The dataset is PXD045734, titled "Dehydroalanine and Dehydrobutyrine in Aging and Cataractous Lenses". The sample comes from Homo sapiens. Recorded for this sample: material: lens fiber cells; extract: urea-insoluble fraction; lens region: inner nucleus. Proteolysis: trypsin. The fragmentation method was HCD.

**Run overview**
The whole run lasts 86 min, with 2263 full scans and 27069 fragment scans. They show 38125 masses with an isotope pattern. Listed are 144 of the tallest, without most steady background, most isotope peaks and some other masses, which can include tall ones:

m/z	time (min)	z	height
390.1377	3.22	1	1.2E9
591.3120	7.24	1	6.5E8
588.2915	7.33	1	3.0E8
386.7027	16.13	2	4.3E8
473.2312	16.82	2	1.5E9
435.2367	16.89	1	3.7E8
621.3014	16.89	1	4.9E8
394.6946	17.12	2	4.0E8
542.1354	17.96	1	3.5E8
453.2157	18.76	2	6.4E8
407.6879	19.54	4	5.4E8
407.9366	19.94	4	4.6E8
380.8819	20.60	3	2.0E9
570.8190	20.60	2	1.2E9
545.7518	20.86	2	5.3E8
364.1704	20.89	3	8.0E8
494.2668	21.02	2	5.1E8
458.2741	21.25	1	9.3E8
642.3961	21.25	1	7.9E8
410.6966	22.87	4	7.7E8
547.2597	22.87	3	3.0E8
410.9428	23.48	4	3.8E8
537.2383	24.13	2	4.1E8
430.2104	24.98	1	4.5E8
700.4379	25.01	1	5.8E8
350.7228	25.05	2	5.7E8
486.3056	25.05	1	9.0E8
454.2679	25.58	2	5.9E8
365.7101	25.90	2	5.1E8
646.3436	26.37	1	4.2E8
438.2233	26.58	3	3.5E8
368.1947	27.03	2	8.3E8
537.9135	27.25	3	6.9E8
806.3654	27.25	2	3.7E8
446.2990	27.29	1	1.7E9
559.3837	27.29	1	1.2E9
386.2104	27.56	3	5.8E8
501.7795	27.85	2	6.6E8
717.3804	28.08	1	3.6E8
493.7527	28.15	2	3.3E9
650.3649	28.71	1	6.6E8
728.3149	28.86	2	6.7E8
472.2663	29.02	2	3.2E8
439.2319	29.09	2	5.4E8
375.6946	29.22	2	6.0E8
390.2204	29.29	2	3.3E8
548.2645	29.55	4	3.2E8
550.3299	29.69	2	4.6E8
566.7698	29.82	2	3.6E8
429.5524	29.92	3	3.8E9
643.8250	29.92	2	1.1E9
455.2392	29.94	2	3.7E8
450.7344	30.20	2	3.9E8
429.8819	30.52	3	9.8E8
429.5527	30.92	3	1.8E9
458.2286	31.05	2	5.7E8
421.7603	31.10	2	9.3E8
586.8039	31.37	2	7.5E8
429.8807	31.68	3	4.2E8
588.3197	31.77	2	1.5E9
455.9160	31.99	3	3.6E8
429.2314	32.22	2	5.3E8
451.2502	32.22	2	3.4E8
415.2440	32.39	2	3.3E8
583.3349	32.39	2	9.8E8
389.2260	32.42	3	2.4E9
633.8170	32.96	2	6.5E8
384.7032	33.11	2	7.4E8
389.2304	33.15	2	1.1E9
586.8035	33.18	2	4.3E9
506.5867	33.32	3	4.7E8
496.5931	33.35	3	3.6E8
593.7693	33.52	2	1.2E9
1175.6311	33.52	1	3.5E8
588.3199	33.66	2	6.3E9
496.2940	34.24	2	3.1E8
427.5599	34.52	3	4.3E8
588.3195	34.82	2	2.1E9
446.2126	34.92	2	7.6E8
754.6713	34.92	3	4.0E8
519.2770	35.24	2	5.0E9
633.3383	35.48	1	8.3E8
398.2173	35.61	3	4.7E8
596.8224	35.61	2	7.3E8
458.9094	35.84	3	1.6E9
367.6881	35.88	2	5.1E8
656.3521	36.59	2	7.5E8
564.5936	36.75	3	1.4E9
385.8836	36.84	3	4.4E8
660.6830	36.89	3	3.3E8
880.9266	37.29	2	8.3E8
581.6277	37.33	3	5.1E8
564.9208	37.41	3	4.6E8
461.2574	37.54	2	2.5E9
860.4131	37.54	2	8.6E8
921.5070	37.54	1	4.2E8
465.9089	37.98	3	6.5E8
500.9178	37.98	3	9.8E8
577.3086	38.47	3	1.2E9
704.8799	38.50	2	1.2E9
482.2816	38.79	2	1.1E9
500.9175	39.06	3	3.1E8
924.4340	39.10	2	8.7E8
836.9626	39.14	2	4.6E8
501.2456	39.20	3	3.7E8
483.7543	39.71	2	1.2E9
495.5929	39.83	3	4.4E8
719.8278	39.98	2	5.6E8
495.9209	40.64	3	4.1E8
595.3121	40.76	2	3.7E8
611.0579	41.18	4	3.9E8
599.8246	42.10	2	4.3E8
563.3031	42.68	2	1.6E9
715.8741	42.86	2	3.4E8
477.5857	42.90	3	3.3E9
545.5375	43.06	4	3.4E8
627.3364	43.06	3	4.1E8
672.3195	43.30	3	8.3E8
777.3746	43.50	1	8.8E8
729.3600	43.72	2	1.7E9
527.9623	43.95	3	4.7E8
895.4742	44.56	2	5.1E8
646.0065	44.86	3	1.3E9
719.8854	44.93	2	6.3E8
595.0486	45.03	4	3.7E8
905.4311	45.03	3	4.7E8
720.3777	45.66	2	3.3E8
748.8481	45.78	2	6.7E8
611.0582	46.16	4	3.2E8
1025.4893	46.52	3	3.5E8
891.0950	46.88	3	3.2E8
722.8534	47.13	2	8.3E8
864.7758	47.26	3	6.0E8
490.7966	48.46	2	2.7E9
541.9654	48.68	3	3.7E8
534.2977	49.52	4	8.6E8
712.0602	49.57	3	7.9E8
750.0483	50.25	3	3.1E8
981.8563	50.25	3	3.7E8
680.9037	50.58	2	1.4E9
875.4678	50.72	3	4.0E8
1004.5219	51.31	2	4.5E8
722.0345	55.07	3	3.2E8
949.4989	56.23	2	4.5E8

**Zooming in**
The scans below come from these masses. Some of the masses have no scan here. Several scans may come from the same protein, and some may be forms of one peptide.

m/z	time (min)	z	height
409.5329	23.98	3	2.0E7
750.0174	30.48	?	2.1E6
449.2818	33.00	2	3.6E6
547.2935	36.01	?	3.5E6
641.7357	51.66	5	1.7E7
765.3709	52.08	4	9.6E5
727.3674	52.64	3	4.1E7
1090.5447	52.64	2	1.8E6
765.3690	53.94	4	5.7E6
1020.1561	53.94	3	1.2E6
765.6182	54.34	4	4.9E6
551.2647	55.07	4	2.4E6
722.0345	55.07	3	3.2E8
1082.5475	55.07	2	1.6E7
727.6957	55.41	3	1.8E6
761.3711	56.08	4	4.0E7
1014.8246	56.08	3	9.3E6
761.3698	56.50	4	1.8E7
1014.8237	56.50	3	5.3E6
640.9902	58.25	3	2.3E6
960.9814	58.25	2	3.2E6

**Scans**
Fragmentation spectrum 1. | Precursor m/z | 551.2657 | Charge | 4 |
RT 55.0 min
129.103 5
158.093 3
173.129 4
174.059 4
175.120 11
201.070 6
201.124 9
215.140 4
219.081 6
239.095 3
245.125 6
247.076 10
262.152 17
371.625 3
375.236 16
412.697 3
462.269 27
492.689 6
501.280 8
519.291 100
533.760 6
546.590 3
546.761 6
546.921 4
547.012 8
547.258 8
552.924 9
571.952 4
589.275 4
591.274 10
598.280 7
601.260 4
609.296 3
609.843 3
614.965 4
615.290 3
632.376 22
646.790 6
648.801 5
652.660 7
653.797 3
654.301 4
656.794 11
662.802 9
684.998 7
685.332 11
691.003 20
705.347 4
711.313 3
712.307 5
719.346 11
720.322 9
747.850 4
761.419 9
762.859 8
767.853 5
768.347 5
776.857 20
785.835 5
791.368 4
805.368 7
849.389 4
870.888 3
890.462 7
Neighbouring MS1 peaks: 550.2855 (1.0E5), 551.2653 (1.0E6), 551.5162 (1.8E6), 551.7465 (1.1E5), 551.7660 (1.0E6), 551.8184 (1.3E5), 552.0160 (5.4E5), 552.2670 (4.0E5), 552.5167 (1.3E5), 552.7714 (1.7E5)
Explained peaks:
- 175.120: y1
- 262.152: y2
- 375.236: y3
- 462.269: y4
- 519.291: y5
- 632.376: y6
- 761.419: y7
- 890.462: y8
- 609.843: y11^2
- 571.952: y15^3
- 614.965: y16^3
- 652.660: y17^3
- 691.003: y18^3
- 247.076: b2
- 656.794: b11^2
- 785.835: b13^2
- 870.888: b15^2
- 158.093: y1-17
- 245.125: y2-17
- 501.280: y5-18
- 712.307: b12-18^2
- 219.081: a2
- 546.761: precursor-18^4
- 547.012: precursor-17^4
- 173.129: internal-SL-28
- 201.124: internal-SL
- 547.258: precursor-17^4 M+1
Candidate: MDLESQIESLKEELGSLSR, carrying a calcium ion in place of two protons (+37.947 Da) at an undetermined site (90%)

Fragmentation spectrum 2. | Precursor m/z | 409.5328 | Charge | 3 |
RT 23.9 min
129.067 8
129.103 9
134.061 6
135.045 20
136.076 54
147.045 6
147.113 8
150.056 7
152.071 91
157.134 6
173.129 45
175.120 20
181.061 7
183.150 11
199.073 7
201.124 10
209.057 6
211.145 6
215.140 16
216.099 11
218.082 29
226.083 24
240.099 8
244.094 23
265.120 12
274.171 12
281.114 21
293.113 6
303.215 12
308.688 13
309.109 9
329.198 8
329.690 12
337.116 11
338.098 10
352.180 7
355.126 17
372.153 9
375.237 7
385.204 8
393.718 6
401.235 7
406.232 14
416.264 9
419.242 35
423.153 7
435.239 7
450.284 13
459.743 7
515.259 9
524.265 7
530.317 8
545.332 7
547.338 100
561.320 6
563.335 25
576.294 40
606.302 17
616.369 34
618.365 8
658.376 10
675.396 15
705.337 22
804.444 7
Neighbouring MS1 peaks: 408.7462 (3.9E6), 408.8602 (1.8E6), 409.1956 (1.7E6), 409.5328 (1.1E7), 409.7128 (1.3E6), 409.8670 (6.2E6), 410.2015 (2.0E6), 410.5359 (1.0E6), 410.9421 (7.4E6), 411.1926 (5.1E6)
Explained peaks: nothing assigned
Candidate: no confident match

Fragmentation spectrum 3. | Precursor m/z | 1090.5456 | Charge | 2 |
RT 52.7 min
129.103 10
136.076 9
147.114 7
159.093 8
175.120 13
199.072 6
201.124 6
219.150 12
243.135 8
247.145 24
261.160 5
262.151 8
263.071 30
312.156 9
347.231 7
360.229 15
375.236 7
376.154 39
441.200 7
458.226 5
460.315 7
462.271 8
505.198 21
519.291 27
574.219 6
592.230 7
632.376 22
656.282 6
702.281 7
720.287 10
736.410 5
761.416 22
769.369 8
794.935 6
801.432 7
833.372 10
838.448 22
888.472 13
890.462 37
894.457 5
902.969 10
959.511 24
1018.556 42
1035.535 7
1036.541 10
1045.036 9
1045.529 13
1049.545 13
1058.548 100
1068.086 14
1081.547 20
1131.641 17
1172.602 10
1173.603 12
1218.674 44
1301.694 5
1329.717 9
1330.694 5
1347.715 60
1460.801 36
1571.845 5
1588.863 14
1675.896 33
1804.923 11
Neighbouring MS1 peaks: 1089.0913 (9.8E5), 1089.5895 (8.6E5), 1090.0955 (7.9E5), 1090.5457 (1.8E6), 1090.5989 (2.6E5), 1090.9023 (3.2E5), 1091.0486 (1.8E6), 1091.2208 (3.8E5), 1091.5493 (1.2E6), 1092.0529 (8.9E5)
Against scan 1, this peptide measures about 21.96 Da lighter. The peaks in common include scan 1's y1, y2, y3, y4, y5, y6, y7 and y8.
Explained peaks:
- 175.120: y1
- 262.151: y2
- 375.236: y3
- 462.271: y4
- 519.291: y5
- 632.376: y6
- 761.416: y7
- 890.462: y8
- 1018.556: y9
- 1131.641: y10
- 1218.674: y11
- 1347.715: y12
- 1460.801: y13
- 1588.863: y14
- 794.935: y14^2
- 1675.896: y15
- 838.448: y15^2
- 1804.923: y16
- 902.969: y16^2
- 959.511: y17^2
- 263.071: b2
- 376.154: b3
- 505.198: b4
- 592.230: b5
- 720.287: b6
- 833.372: b7
- 1329.717: y12-18
- 1330.694: y12-17
- 1571.845: y14-17
- 894.457: y16-17^2
- 199.072: b2-64
- 312.156: b3-64
- 441.200: b4-64
- 574.219: b5-18
- 702.281: b6-18
- 1058.548: precursor-64^2
- 1081.547: precursor-18^2
- 201.124: internal-SL
- 243.135: internal-LE
- 458.226: internal-LESQ
Candidate: M(+15.99)DLESQIESLKEELGSLSR (99%)

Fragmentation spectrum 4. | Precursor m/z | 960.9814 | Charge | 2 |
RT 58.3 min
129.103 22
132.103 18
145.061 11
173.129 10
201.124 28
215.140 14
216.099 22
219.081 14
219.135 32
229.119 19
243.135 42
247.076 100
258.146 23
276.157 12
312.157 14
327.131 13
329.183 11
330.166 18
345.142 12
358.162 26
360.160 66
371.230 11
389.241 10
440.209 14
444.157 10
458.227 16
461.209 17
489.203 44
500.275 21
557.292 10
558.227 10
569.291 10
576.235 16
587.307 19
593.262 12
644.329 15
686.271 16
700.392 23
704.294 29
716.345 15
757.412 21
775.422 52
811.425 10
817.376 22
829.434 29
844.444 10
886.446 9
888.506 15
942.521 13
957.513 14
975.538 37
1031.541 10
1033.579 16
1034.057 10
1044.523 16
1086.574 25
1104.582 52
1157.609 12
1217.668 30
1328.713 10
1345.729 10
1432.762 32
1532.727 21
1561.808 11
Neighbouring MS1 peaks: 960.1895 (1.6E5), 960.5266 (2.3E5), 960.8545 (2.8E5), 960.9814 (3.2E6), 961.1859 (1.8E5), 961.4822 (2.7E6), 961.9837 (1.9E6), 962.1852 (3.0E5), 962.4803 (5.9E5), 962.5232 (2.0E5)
Explained peaks:
- 132.103: y1
- 219.135: y2
- 276.157: y3
- 389.241: y4
- 775.422: y7
- 888.506: y8
- 975.538: y9
- 1104.582: y10
- 1217.668: y11
- 1345.729: y12
- 1432.762: y13
- 1561.808: y14
- 247.076: b2
- 360.160: b3
- 489.203: b4
- 576.235: b5
- 704.294: b6
- 817.376: b7
- 1532.727: b13
- 201.124: y2-18
- 258.146: y3-18
- 371.230: y4-18
- 500.275: y5-18
- 757.412: y7-18
- 1086.574: y10-18
- 829.434: y15-17^2
- 558.227: b5-18
- 219.081: a2
- 461.209: a4
- 145.061: internal-GS
- 215.140: internal-LE-28
- 216.099: internal-SQ
- 229.119: internal-DL
- 243.135: internal-LE
- 312.157: internal-LES-18
- 327.131: internal-ESQ-18
- 329.183: internal-SQI
- 330.166: internal-LES
- 345.142: internal-ESQ
- 358.162: internal-DLE
- 458.227: internal-LESQ
Candidate: MDLESQIESLKEELGSL (99%)

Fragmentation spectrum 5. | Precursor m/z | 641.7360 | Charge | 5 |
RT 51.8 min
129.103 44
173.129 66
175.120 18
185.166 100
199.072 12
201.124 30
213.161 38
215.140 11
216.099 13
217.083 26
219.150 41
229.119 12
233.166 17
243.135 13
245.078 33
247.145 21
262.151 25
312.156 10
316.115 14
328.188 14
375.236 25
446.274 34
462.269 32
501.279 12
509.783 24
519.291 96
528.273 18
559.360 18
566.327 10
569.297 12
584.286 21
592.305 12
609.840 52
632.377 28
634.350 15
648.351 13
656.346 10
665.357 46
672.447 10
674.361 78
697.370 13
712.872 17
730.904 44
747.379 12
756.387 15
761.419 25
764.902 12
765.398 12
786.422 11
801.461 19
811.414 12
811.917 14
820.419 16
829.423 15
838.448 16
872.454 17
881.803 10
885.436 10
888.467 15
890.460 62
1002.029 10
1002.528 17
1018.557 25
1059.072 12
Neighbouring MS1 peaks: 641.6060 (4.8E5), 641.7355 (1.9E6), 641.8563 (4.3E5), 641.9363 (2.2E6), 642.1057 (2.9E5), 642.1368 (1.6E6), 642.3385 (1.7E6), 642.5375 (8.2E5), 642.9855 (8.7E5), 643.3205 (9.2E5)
Explained peaks: nothing assigned
Candidate: none found

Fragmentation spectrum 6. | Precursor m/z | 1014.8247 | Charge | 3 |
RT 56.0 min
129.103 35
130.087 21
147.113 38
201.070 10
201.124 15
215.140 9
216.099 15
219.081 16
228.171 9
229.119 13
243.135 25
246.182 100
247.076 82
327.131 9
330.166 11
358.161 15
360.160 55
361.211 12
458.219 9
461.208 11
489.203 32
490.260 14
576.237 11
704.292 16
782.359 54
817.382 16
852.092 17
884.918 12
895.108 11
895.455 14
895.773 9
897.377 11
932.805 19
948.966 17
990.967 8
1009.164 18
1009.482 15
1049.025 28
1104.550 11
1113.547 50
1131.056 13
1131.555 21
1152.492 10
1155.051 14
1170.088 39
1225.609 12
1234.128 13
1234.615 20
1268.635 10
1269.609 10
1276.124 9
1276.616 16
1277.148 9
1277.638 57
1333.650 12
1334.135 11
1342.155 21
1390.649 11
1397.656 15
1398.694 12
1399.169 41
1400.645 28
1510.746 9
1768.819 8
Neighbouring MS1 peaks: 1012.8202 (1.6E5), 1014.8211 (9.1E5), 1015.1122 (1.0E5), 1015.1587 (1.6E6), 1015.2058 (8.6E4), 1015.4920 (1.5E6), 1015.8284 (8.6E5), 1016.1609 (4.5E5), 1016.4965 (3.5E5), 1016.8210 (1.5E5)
Against scan 4, this peptide measures about 1121.50 Da heavier. The peaks in common include that scan's b2, b3, b4, b5, b6 and b7. Moved by the same mass: scan 4's y3 to 1397.656 (y12 here), y4 to 1510.746 (y13 here).
Explained peaks:
- 147.113: y1
- 246.182: y2
- 361.211: y3
- 782.359: y6
- 1397.656: y12
- 1510.746: y13
- 1768.819: y15
- 884.918: y15^2
- 948.966: y16^2
- 1049.025: y18^2
- 1113.547: y19^2
- 1170.088: y20^2
- 1234.128: y21^2
- 1277.638: y22^2
- 1342.155: y23^2
- 895.108: y23^3
- 1398.694: y24^2
- 932.805: y24^3
- 247.076: b2
- 360.160: b3
- 489.203: b4
- 576.237: b5
- 704.292: b6
- 817.382: b7
- 1131.056: b20^2
- 129.103: y1-18
- 130.087: y1-17
- 228.171: y2-18
- 1104.550: y19-18^2
- 1225.609: y21-17^2
- 1268.635: y22-18^2
- 1333.650: y23-17^2
- 219.081: a2
- 461.208: a4
- 201.124: internal-SL
- 215.140: internal-LE-28
- 216.099: internal-SQ
- 229.119: internal-DL
- 243.135: internal-LE
- 330.166: internal-LES
- 358.161: internal-DLE
- 1131.555: b20^2 M+1
Candidate: MDLESQIESLKEELGSLSRN(+0.98)YEEDVK (98%)

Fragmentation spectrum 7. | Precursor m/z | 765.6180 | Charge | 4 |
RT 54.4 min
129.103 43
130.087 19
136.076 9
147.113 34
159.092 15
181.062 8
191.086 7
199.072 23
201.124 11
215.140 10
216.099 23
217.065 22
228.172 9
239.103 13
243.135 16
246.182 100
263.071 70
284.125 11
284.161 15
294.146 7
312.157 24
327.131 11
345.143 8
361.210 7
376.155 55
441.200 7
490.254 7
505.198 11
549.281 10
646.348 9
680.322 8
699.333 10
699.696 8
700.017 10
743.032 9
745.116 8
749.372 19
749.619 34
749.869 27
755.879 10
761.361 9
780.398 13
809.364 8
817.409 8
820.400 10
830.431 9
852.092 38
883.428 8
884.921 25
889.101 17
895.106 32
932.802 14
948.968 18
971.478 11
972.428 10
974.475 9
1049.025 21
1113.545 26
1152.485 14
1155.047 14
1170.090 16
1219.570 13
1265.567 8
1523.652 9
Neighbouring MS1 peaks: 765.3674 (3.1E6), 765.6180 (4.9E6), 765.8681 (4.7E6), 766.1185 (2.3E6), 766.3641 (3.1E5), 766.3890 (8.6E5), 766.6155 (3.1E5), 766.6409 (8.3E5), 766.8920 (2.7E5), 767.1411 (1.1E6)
Explained peaks:
- 147.113: y1
- 246.182: y2
- 361.210: y3
- 490.254: y4
- 699.333: y12^2
- 755.879: y13^2
- 820.400: y14^2
- 884.921: y15^2
- 948.968: y16^2
- 1049.025: y18^2
- 1113.545: y19^2
- 1170.090: y20^2
- 780.398: y20^3
- 852.092: y22^3
- 895.106: y23^3
- 932.802: y24^3
- 263.071: b2
- 376.155: b3
- 505.198: b4
- 129.103: y1-18
- 130.087: y1-17
- 228.172: y2-18
- 199.072: b2-64
- 312.157: b3-64
- 441.200: b4-64
- 749.372: precursor-64^4
- 201.124: internal-SL
- 215.140: internal-LE-28
- 216.099: internal-SQ
- 243.135: internal-LE
- 327.131: internal-ESQ-18
- 345.143: internal-ESQ
- 136.076: immonium Y
- 749.619: precursor-64^4 M+1
- 749.869: precursor-64^4 M+2
Candidate: M(+15.99)DLESQIESLKEELGSLSRN(+0.98)YEEDVK isolated at M+1 (85%); or something else (15%)

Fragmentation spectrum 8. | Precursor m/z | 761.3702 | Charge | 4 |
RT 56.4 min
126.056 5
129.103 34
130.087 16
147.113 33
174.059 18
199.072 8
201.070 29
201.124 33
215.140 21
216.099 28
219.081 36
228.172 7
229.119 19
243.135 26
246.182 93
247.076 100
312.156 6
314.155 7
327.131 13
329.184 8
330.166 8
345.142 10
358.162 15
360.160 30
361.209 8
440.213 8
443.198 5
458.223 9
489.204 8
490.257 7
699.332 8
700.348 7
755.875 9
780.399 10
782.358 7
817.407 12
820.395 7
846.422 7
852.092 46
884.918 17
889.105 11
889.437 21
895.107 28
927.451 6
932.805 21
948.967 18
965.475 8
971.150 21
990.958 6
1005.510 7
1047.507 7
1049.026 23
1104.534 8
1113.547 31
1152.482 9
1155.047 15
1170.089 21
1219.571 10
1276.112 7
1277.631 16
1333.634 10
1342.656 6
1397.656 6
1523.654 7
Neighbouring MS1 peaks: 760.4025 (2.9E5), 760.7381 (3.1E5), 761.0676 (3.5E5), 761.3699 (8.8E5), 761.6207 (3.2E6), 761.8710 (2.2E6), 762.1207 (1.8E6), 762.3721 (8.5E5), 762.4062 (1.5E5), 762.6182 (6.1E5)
Same neutral mass as scan 6, at another charge and at about the same time. Recurring here: that scan's y15^2, y16^2, y18^2, y19^2, y20^2, y22^2, y23^3 and y24^3.
Explained peaks:
- 147.113: y1
- 246.182: y2
- 361.209: y3
- 490.257: y4
- 782.358: y6
- 1397.656: y12
- 699.332: y12^2
- 755.875: y13^2
- 820.395: y14^2
- 884.918: y15^2
- 948.967: y16^2
- 1005.510: y17^2
- 1049.026: y18^2
- 1113.547: y19^2
- 1170.089: y20^2
- 780.399: y20^3
- 1277.631: y22^2
- 852.092: y22^3
- 895.107: y23^3
- 932.805: y24^3
- 971.150: y25^3
- 247.076: b2
- 360.160: b3
- 489.204: b4
- 129.103: y1-18
- 130.087: y1-17
- 228.172: y2-18
- 1104.534: y19-18^2
- 1333.634: y23-17^2
- 219.081: a2
- 201.124: internal-SL
- 215.140: internal-LE-28
- 216.099: internal-SQ
- 229.119: internal-DL
- 243.135: internal-LE
- 312.156: internal-LES-18
- 327.131: internal-ESQ-18
- 329.184: internal-SQI
- 330.166: internal-LES
- 345.142: internal-ESQ
- 358.162: internal-DLE
- 458.223: internal-LESQ
Candidate: MDLESQIESLKEELGSLSRN(+0.98)YEEDVK (95%)

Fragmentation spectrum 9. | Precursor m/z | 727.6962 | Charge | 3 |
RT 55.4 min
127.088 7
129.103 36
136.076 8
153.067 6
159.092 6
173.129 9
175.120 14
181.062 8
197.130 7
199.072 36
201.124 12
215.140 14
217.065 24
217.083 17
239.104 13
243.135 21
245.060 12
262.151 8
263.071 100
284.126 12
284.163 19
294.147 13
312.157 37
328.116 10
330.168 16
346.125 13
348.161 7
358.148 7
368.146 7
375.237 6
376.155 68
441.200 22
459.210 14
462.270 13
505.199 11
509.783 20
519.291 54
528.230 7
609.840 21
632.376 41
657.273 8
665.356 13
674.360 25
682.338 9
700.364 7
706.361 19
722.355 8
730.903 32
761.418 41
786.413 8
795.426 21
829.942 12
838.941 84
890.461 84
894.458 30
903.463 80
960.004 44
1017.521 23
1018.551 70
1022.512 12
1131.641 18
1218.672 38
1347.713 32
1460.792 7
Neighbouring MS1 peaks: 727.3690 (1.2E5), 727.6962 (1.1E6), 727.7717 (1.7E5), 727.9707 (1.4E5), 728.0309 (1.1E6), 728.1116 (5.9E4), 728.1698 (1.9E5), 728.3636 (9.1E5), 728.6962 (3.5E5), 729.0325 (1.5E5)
Relative to scan 3, the neutral mass is about 0.99 Da heavier. Recurring here: that scan's y6, y7, y8, y9, y10, y11, y12 and y13. Shifted by that mass, divided by the ion's charge: that scan's y14^2 to 795.426, y15^2 to 838.941, y16^2 to 903.463, y17^2 to 960.004.
Explained peaks:
- 175.120: y1
- 262.151: y2
- 375.237: y3
- 462.270: y4
- 519.291: y5
- 632.376: y6
- 761.418: y7
- 890.461: y8
- 1018.551: y9
- 509.783: y9^2
- 1131.641: y10
- 1218.672: y11
- 609.840: y11^2
- 1347.713: y12
- 674.360: y12^2
- 1460.792: y13
- 730.903: y13^2
- 795.426: y14^2
- 838.941: y15^2
- 903.463: y16^2
- 960.004: y17^2
- 1017.521: y18^2
- 263.071: b2
- 376.155: b3
- 505.199: b4
- 665.356: y12-18^2
- 786.413: y14-18^2
- 829.942: y15-18^2
- 894.458: y16-18^2
- 199.072: b2-64
- 245.060: b2-18
- 312.157: b3-64
- 358.148: b3-18
- 441.200: b4-64
- 528.230: b5-64
- 657.273: b6-64
- 348.161: a3
- 706.361: precursor-64^3
- 173.129: internal-SL-28
- 201.124: internal-SL
- 215.140: internal-LE-28
- 217.083: internal-ES
- 243.135: internal-LE
- 328.116: internal-ESQ(+0.98)-18
- 330.168: internal-LES
- 346.125: internal-ESQ(+0.98)
- 459.210: internal-LESQ(+0.98)
Candidate: M(+15.99)DLESQ(+0.98)IESLKEELGSLSR (99%)

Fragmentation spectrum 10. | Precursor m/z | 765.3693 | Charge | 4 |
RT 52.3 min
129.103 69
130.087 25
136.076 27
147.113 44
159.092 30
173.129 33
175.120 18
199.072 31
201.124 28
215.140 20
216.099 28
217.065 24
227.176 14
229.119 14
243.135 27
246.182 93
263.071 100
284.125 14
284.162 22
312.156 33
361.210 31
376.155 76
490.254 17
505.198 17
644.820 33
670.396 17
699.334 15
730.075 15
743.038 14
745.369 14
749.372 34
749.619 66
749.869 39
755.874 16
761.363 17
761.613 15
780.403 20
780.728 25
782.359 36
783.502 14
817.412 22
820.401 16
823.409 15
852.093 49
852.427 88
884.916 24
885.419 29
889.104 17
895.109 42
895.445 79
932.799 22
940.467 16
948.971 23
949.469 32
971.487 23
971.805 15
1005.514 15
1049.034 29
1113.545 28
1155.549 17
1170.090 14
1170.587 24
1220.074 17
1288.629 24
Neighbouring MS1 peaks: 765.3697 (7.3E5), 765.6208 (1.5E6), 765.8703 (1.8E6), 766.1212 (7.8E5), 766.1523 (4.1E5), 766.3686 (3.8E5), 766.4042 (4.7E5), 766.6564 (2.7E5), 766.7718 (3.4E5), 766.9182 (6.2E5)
Compared with scan 6, the neutral mass is about 16.00 Da heavier. Recurring here: that scan's y6, y15^2, y16^2, y18^2, y19^2, y20^2, y23^3 and y24^3. Shifted by that mass: scan 6's b2 to 263.071, b3 to 376.155, b4 to 505.198.
Explained peaks:
- 147.113: y1
- 246.182: y2
- 361.210: y3
- 490.254: y4
- 782.359: y6
- 699.334: y12^2
- 755.874: y13^2
- 820.401: y14^2
- 884.916: y15^2
- 948.971: y16^2
- 1005.514: y17^2
- 1049.034: y18^2
- 1113.545: y19^2
- 1170.090: y20^2
- 780.403: y20^3
- 852.093: y22^3
- 895.109: y23^3
- 932.799: y24^3
- 263.071: b2
- 376.155: b3
- 505.198: b4
- 129.103: y1-18
- 130.087: y1-17
- 940.467: y16-17^2
- 199.072: b2-64
- 312.156: b3-64
- 749.372: precursor-64^4
- 173.129: internal-SL-28
- 201.124: internal-SL
- 215.140: internal-LE-28
- 216.099: internal-SQ
- 229.119: internal-DL
- 243.135: internal-LE
- 136.076: immonium Y
- 749.619: precursor-64^4 M+1
- 749.869: precursor-64^4 M+2
- 852.427: y22^3 M+1
- 885.419: y15^2 M+1
- 895.445: y23^3 M+1
- 949.469: y16^2 M+1
- 1170.587: y20^2 M+1
Candidate: M(+15.99)DLESQIESLKEELGSLSRN(+0.98)YEEDVK (95%)

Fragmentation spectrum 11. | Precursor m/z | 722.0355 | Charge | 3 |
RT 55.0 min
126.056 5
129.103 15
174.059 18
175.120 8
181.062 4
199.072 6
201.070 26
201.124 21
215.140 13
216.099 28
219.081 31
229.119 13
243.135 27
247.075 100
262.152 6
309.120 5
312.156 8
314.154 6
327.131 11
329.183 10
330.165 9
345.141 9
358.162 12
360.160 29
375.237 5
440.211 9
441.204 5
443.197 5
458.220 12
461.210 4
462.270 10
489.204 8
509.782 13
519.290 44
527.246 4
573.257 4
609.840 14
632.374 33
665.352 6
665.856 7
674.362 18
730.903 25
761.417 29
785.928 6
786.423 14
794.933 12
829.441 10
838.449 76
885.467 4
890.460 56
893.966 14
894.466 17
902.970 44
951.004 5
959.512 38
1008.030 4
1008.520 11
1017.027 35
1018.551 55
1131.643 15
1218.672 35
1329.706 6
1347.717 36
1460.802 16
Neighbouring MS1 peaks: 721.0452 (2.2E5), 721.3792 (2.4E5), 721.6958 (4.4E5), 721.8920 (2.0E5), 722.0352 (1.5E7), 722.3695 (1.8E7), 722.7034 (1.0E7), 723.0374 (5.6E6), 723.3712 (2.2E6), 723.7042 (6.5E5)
Relative to scan 3, this peptide measures about 15.99 Da lighter. The peaks in common include scan 3's y10, y11, y12, y13, y14^2, y15^2, y16^2 and y17^2. Shifted by that mass: scan 3's b2 to 247.075, b3 to 360.160, b4 to 489.204.
Explained peaks:
- 175.120: y1
- 262.152: y2
- 375.237: y3
- 462.270: y4
- 519.290: y5
- 632.374: y6
- 761.417: y7
- 890.460: y8
- 1018.551: y9
- 509.782: y9^2
- 1131.643: y10
- 1218.672: y11
- 609.840: y11^2
- 1347.717: y12
- 674.362: y12^2
- 1460.802: y13
- 730.903: y13^2
- 794.933: y14^2
- 838.449: y15^2
- 902.970: y16^2
- 959.512: y17^2
- 1017.027: y18^2
- 247.075: b2
- 360.160: b3
- 489.204: b4
- 1329.706: y12-18
- 665.352: y12-18^2
- 785.928: y14-18^2
- 786.423: y14-17^2
- 829.441: y15-18^2
- 893.966: y16-18^2
- 951.004: y17-17^2
- 1008.030: y18-18^2
- 1008.520: y18-17^2
- 219.081: a2
- 461.210: a4
- 201.124: internal-SL
- 215.140: internal-LE-28
- 216.099: internal-SQ
- 229.119: internal-DL
- 243.135: internal-LE
- 312.156: internal-LES-18
- 327.131: internal-ESQ-18
- 329.183: internal-SQI
- 330.165: internal-LES
- 345.141: internal-ESQ
- 358.162: internal-DLE
- 665.856: y12-18^2 M+1
- 894.466: y16-18^2 M+1
Candidate: MDLESQIESLKEELGSLSR (99%)

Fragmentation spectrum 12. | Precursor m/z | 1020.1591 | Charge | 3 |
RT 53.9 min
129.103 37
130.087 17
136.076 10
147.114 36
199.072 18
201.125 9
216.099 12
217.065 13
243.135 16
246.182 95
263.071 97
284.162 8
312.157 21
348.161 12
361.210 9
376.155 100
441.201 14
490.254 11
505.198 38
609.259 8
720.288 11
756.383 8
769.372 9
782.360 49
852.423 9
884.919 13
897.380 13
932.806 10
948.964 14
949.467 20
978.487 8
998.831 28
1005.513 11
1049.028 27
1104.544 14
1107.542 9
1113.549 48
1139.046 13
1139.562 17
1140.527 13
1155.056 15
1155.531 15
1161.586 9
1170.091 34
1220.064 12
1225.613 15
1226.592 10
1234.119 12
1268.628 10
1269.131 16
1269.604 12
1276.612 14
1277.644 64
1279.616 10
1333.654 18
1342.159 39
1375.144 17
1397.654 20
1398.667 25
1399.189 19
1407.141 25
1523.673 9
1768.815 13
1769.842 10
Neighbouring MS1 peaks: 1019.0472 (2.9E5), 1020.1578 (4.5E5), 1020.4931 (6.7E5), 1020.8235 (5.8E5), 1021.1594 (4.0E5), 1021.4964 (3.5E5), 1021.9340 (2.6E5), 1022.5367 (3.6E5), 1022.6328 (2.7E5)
The same neutral mass as scan 10, in a different charge state, but 2 min later. The peaks in common include scan 10's y6, y15^2, y16^2, y17^2, y18^2, y19^2, y20^2 and y24^3.
Explained peaks:
- 147.114: y1
- 246.182: y2
- 361.210: y3
- 490.254: y4
- 782.360: y6
- 897.380: y7
- 1140.527: y9
- 1397.654: y12
- 1768.815: y15
- 884.919: y15^2
- 948.964: y16^2
- 1005.513: y17^2
- 1049.028: y18^2
- 1113.549: y19^2
- 1170.091: y20^2
- 1234.119: y21^2
- 1277.644: y22^2
- 1342.159: y23^2
- 932.806: y24^3
- 263.071: b2
- 376.155: b3
- 505.198: b4
- 720.288: b6
- 1139.046: b20^2
- 1407.141: b24^2
- 129.103: y1-18
- 130.087: y1-17
- 1104.544: y19-18^2
- 1161.586: y20-17^2
- 1225.613: y21-17^2
- 1268.628: y22-18^2
- 1269.131: y22-17^2
- 1333.654: y23-17^2
- 199.072: b2-64
- 312.157: b3-64
- 441.201: b4-64
- 769.372: b7-64
- 348.161: a3
- 201.125: internal-SL
- 216.099: internal-SQ
- 243.135: internal-LE
- 136.076: immonium Y
- 949.467: y16^2 M+1
- 1398.667: y12 M+1
Candidate: M(+15.99)DLESQIESLKEELGSLSRN(+0.98)YEEDVK (98%)

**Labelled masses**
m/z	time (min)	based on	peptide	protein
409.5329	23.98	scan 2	unknown	-
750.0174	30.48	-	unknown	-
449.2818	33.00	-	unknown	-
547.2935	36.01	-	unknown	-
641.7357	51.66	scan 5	unknown	-
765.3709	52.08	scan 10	M(+15.99)DLESQIESLKEELGSLSRN(+0.98)YEEDVK	BFSP2
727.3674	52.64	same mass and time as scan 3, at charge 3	M(+15.99)DLESQIESLKEELGSLSR	BFSP2
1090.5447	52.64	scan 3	M(+15.99)DLESQIESLKEELGSLSR	BFSP2
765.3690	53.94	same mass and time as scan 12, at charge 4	M(+15.99)DLESQIESLKEELGSLSRN(+0.98)YEEDVK	BFSP2
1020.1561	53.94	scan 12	M(+15.99)DLESQIESLKEELGSLSRN(+0.98)YEEDVK	BFSP2
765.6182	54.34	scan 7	M(+15.99)DLESQIESLKEELGSLSRN(+0.98)YEEDVK isolated at M+1	BFSP2
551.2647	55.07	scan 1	MDLESQIESLKEELGSLSR with a calcium ion in place of two protons (+37.947 Da) (unlocalised)	BFSP2
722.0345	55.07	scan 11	MDLESQIESLKEELGSLSR	BFSP2
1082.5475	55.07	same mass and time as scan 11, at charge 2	MDLESQIESLKEELGSLSR	BFSP2
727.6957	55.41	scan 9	M(+15.99)DLESQ(+0.98)IESLKEELGSLSR	BFSP2
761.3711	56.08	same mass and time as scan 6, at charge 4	MDLESQIESLKEELGSLSRN(+0.98)YEEDVK	BFSP2
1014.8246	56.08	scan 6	MDLESQIESLKEELGSLSRN(+0.98)YEEDVK	BFSP2
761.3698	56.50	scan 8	MDLESQIESLKEELGSLSRN(+0.98)YEEDVK	BFSP2
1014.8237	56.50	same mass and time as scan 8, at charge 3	MDLESQIESLKEELGSLSRN(+0.98)YEEDVK	BFSP2
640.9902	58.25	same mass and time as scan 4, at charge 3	MDLESQIESLKEELGSL	BFSP2
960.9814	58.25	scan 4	MDLESQIESLKEELGSL	BFSP2

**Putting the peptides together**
- Scans 1, 3, 4, 6, 7, 8, 9, 10, 11 and 12: 3 peptides of Phakinin (BFSP2, Q13515). These scans cover residues 221-246 of its 415 residues.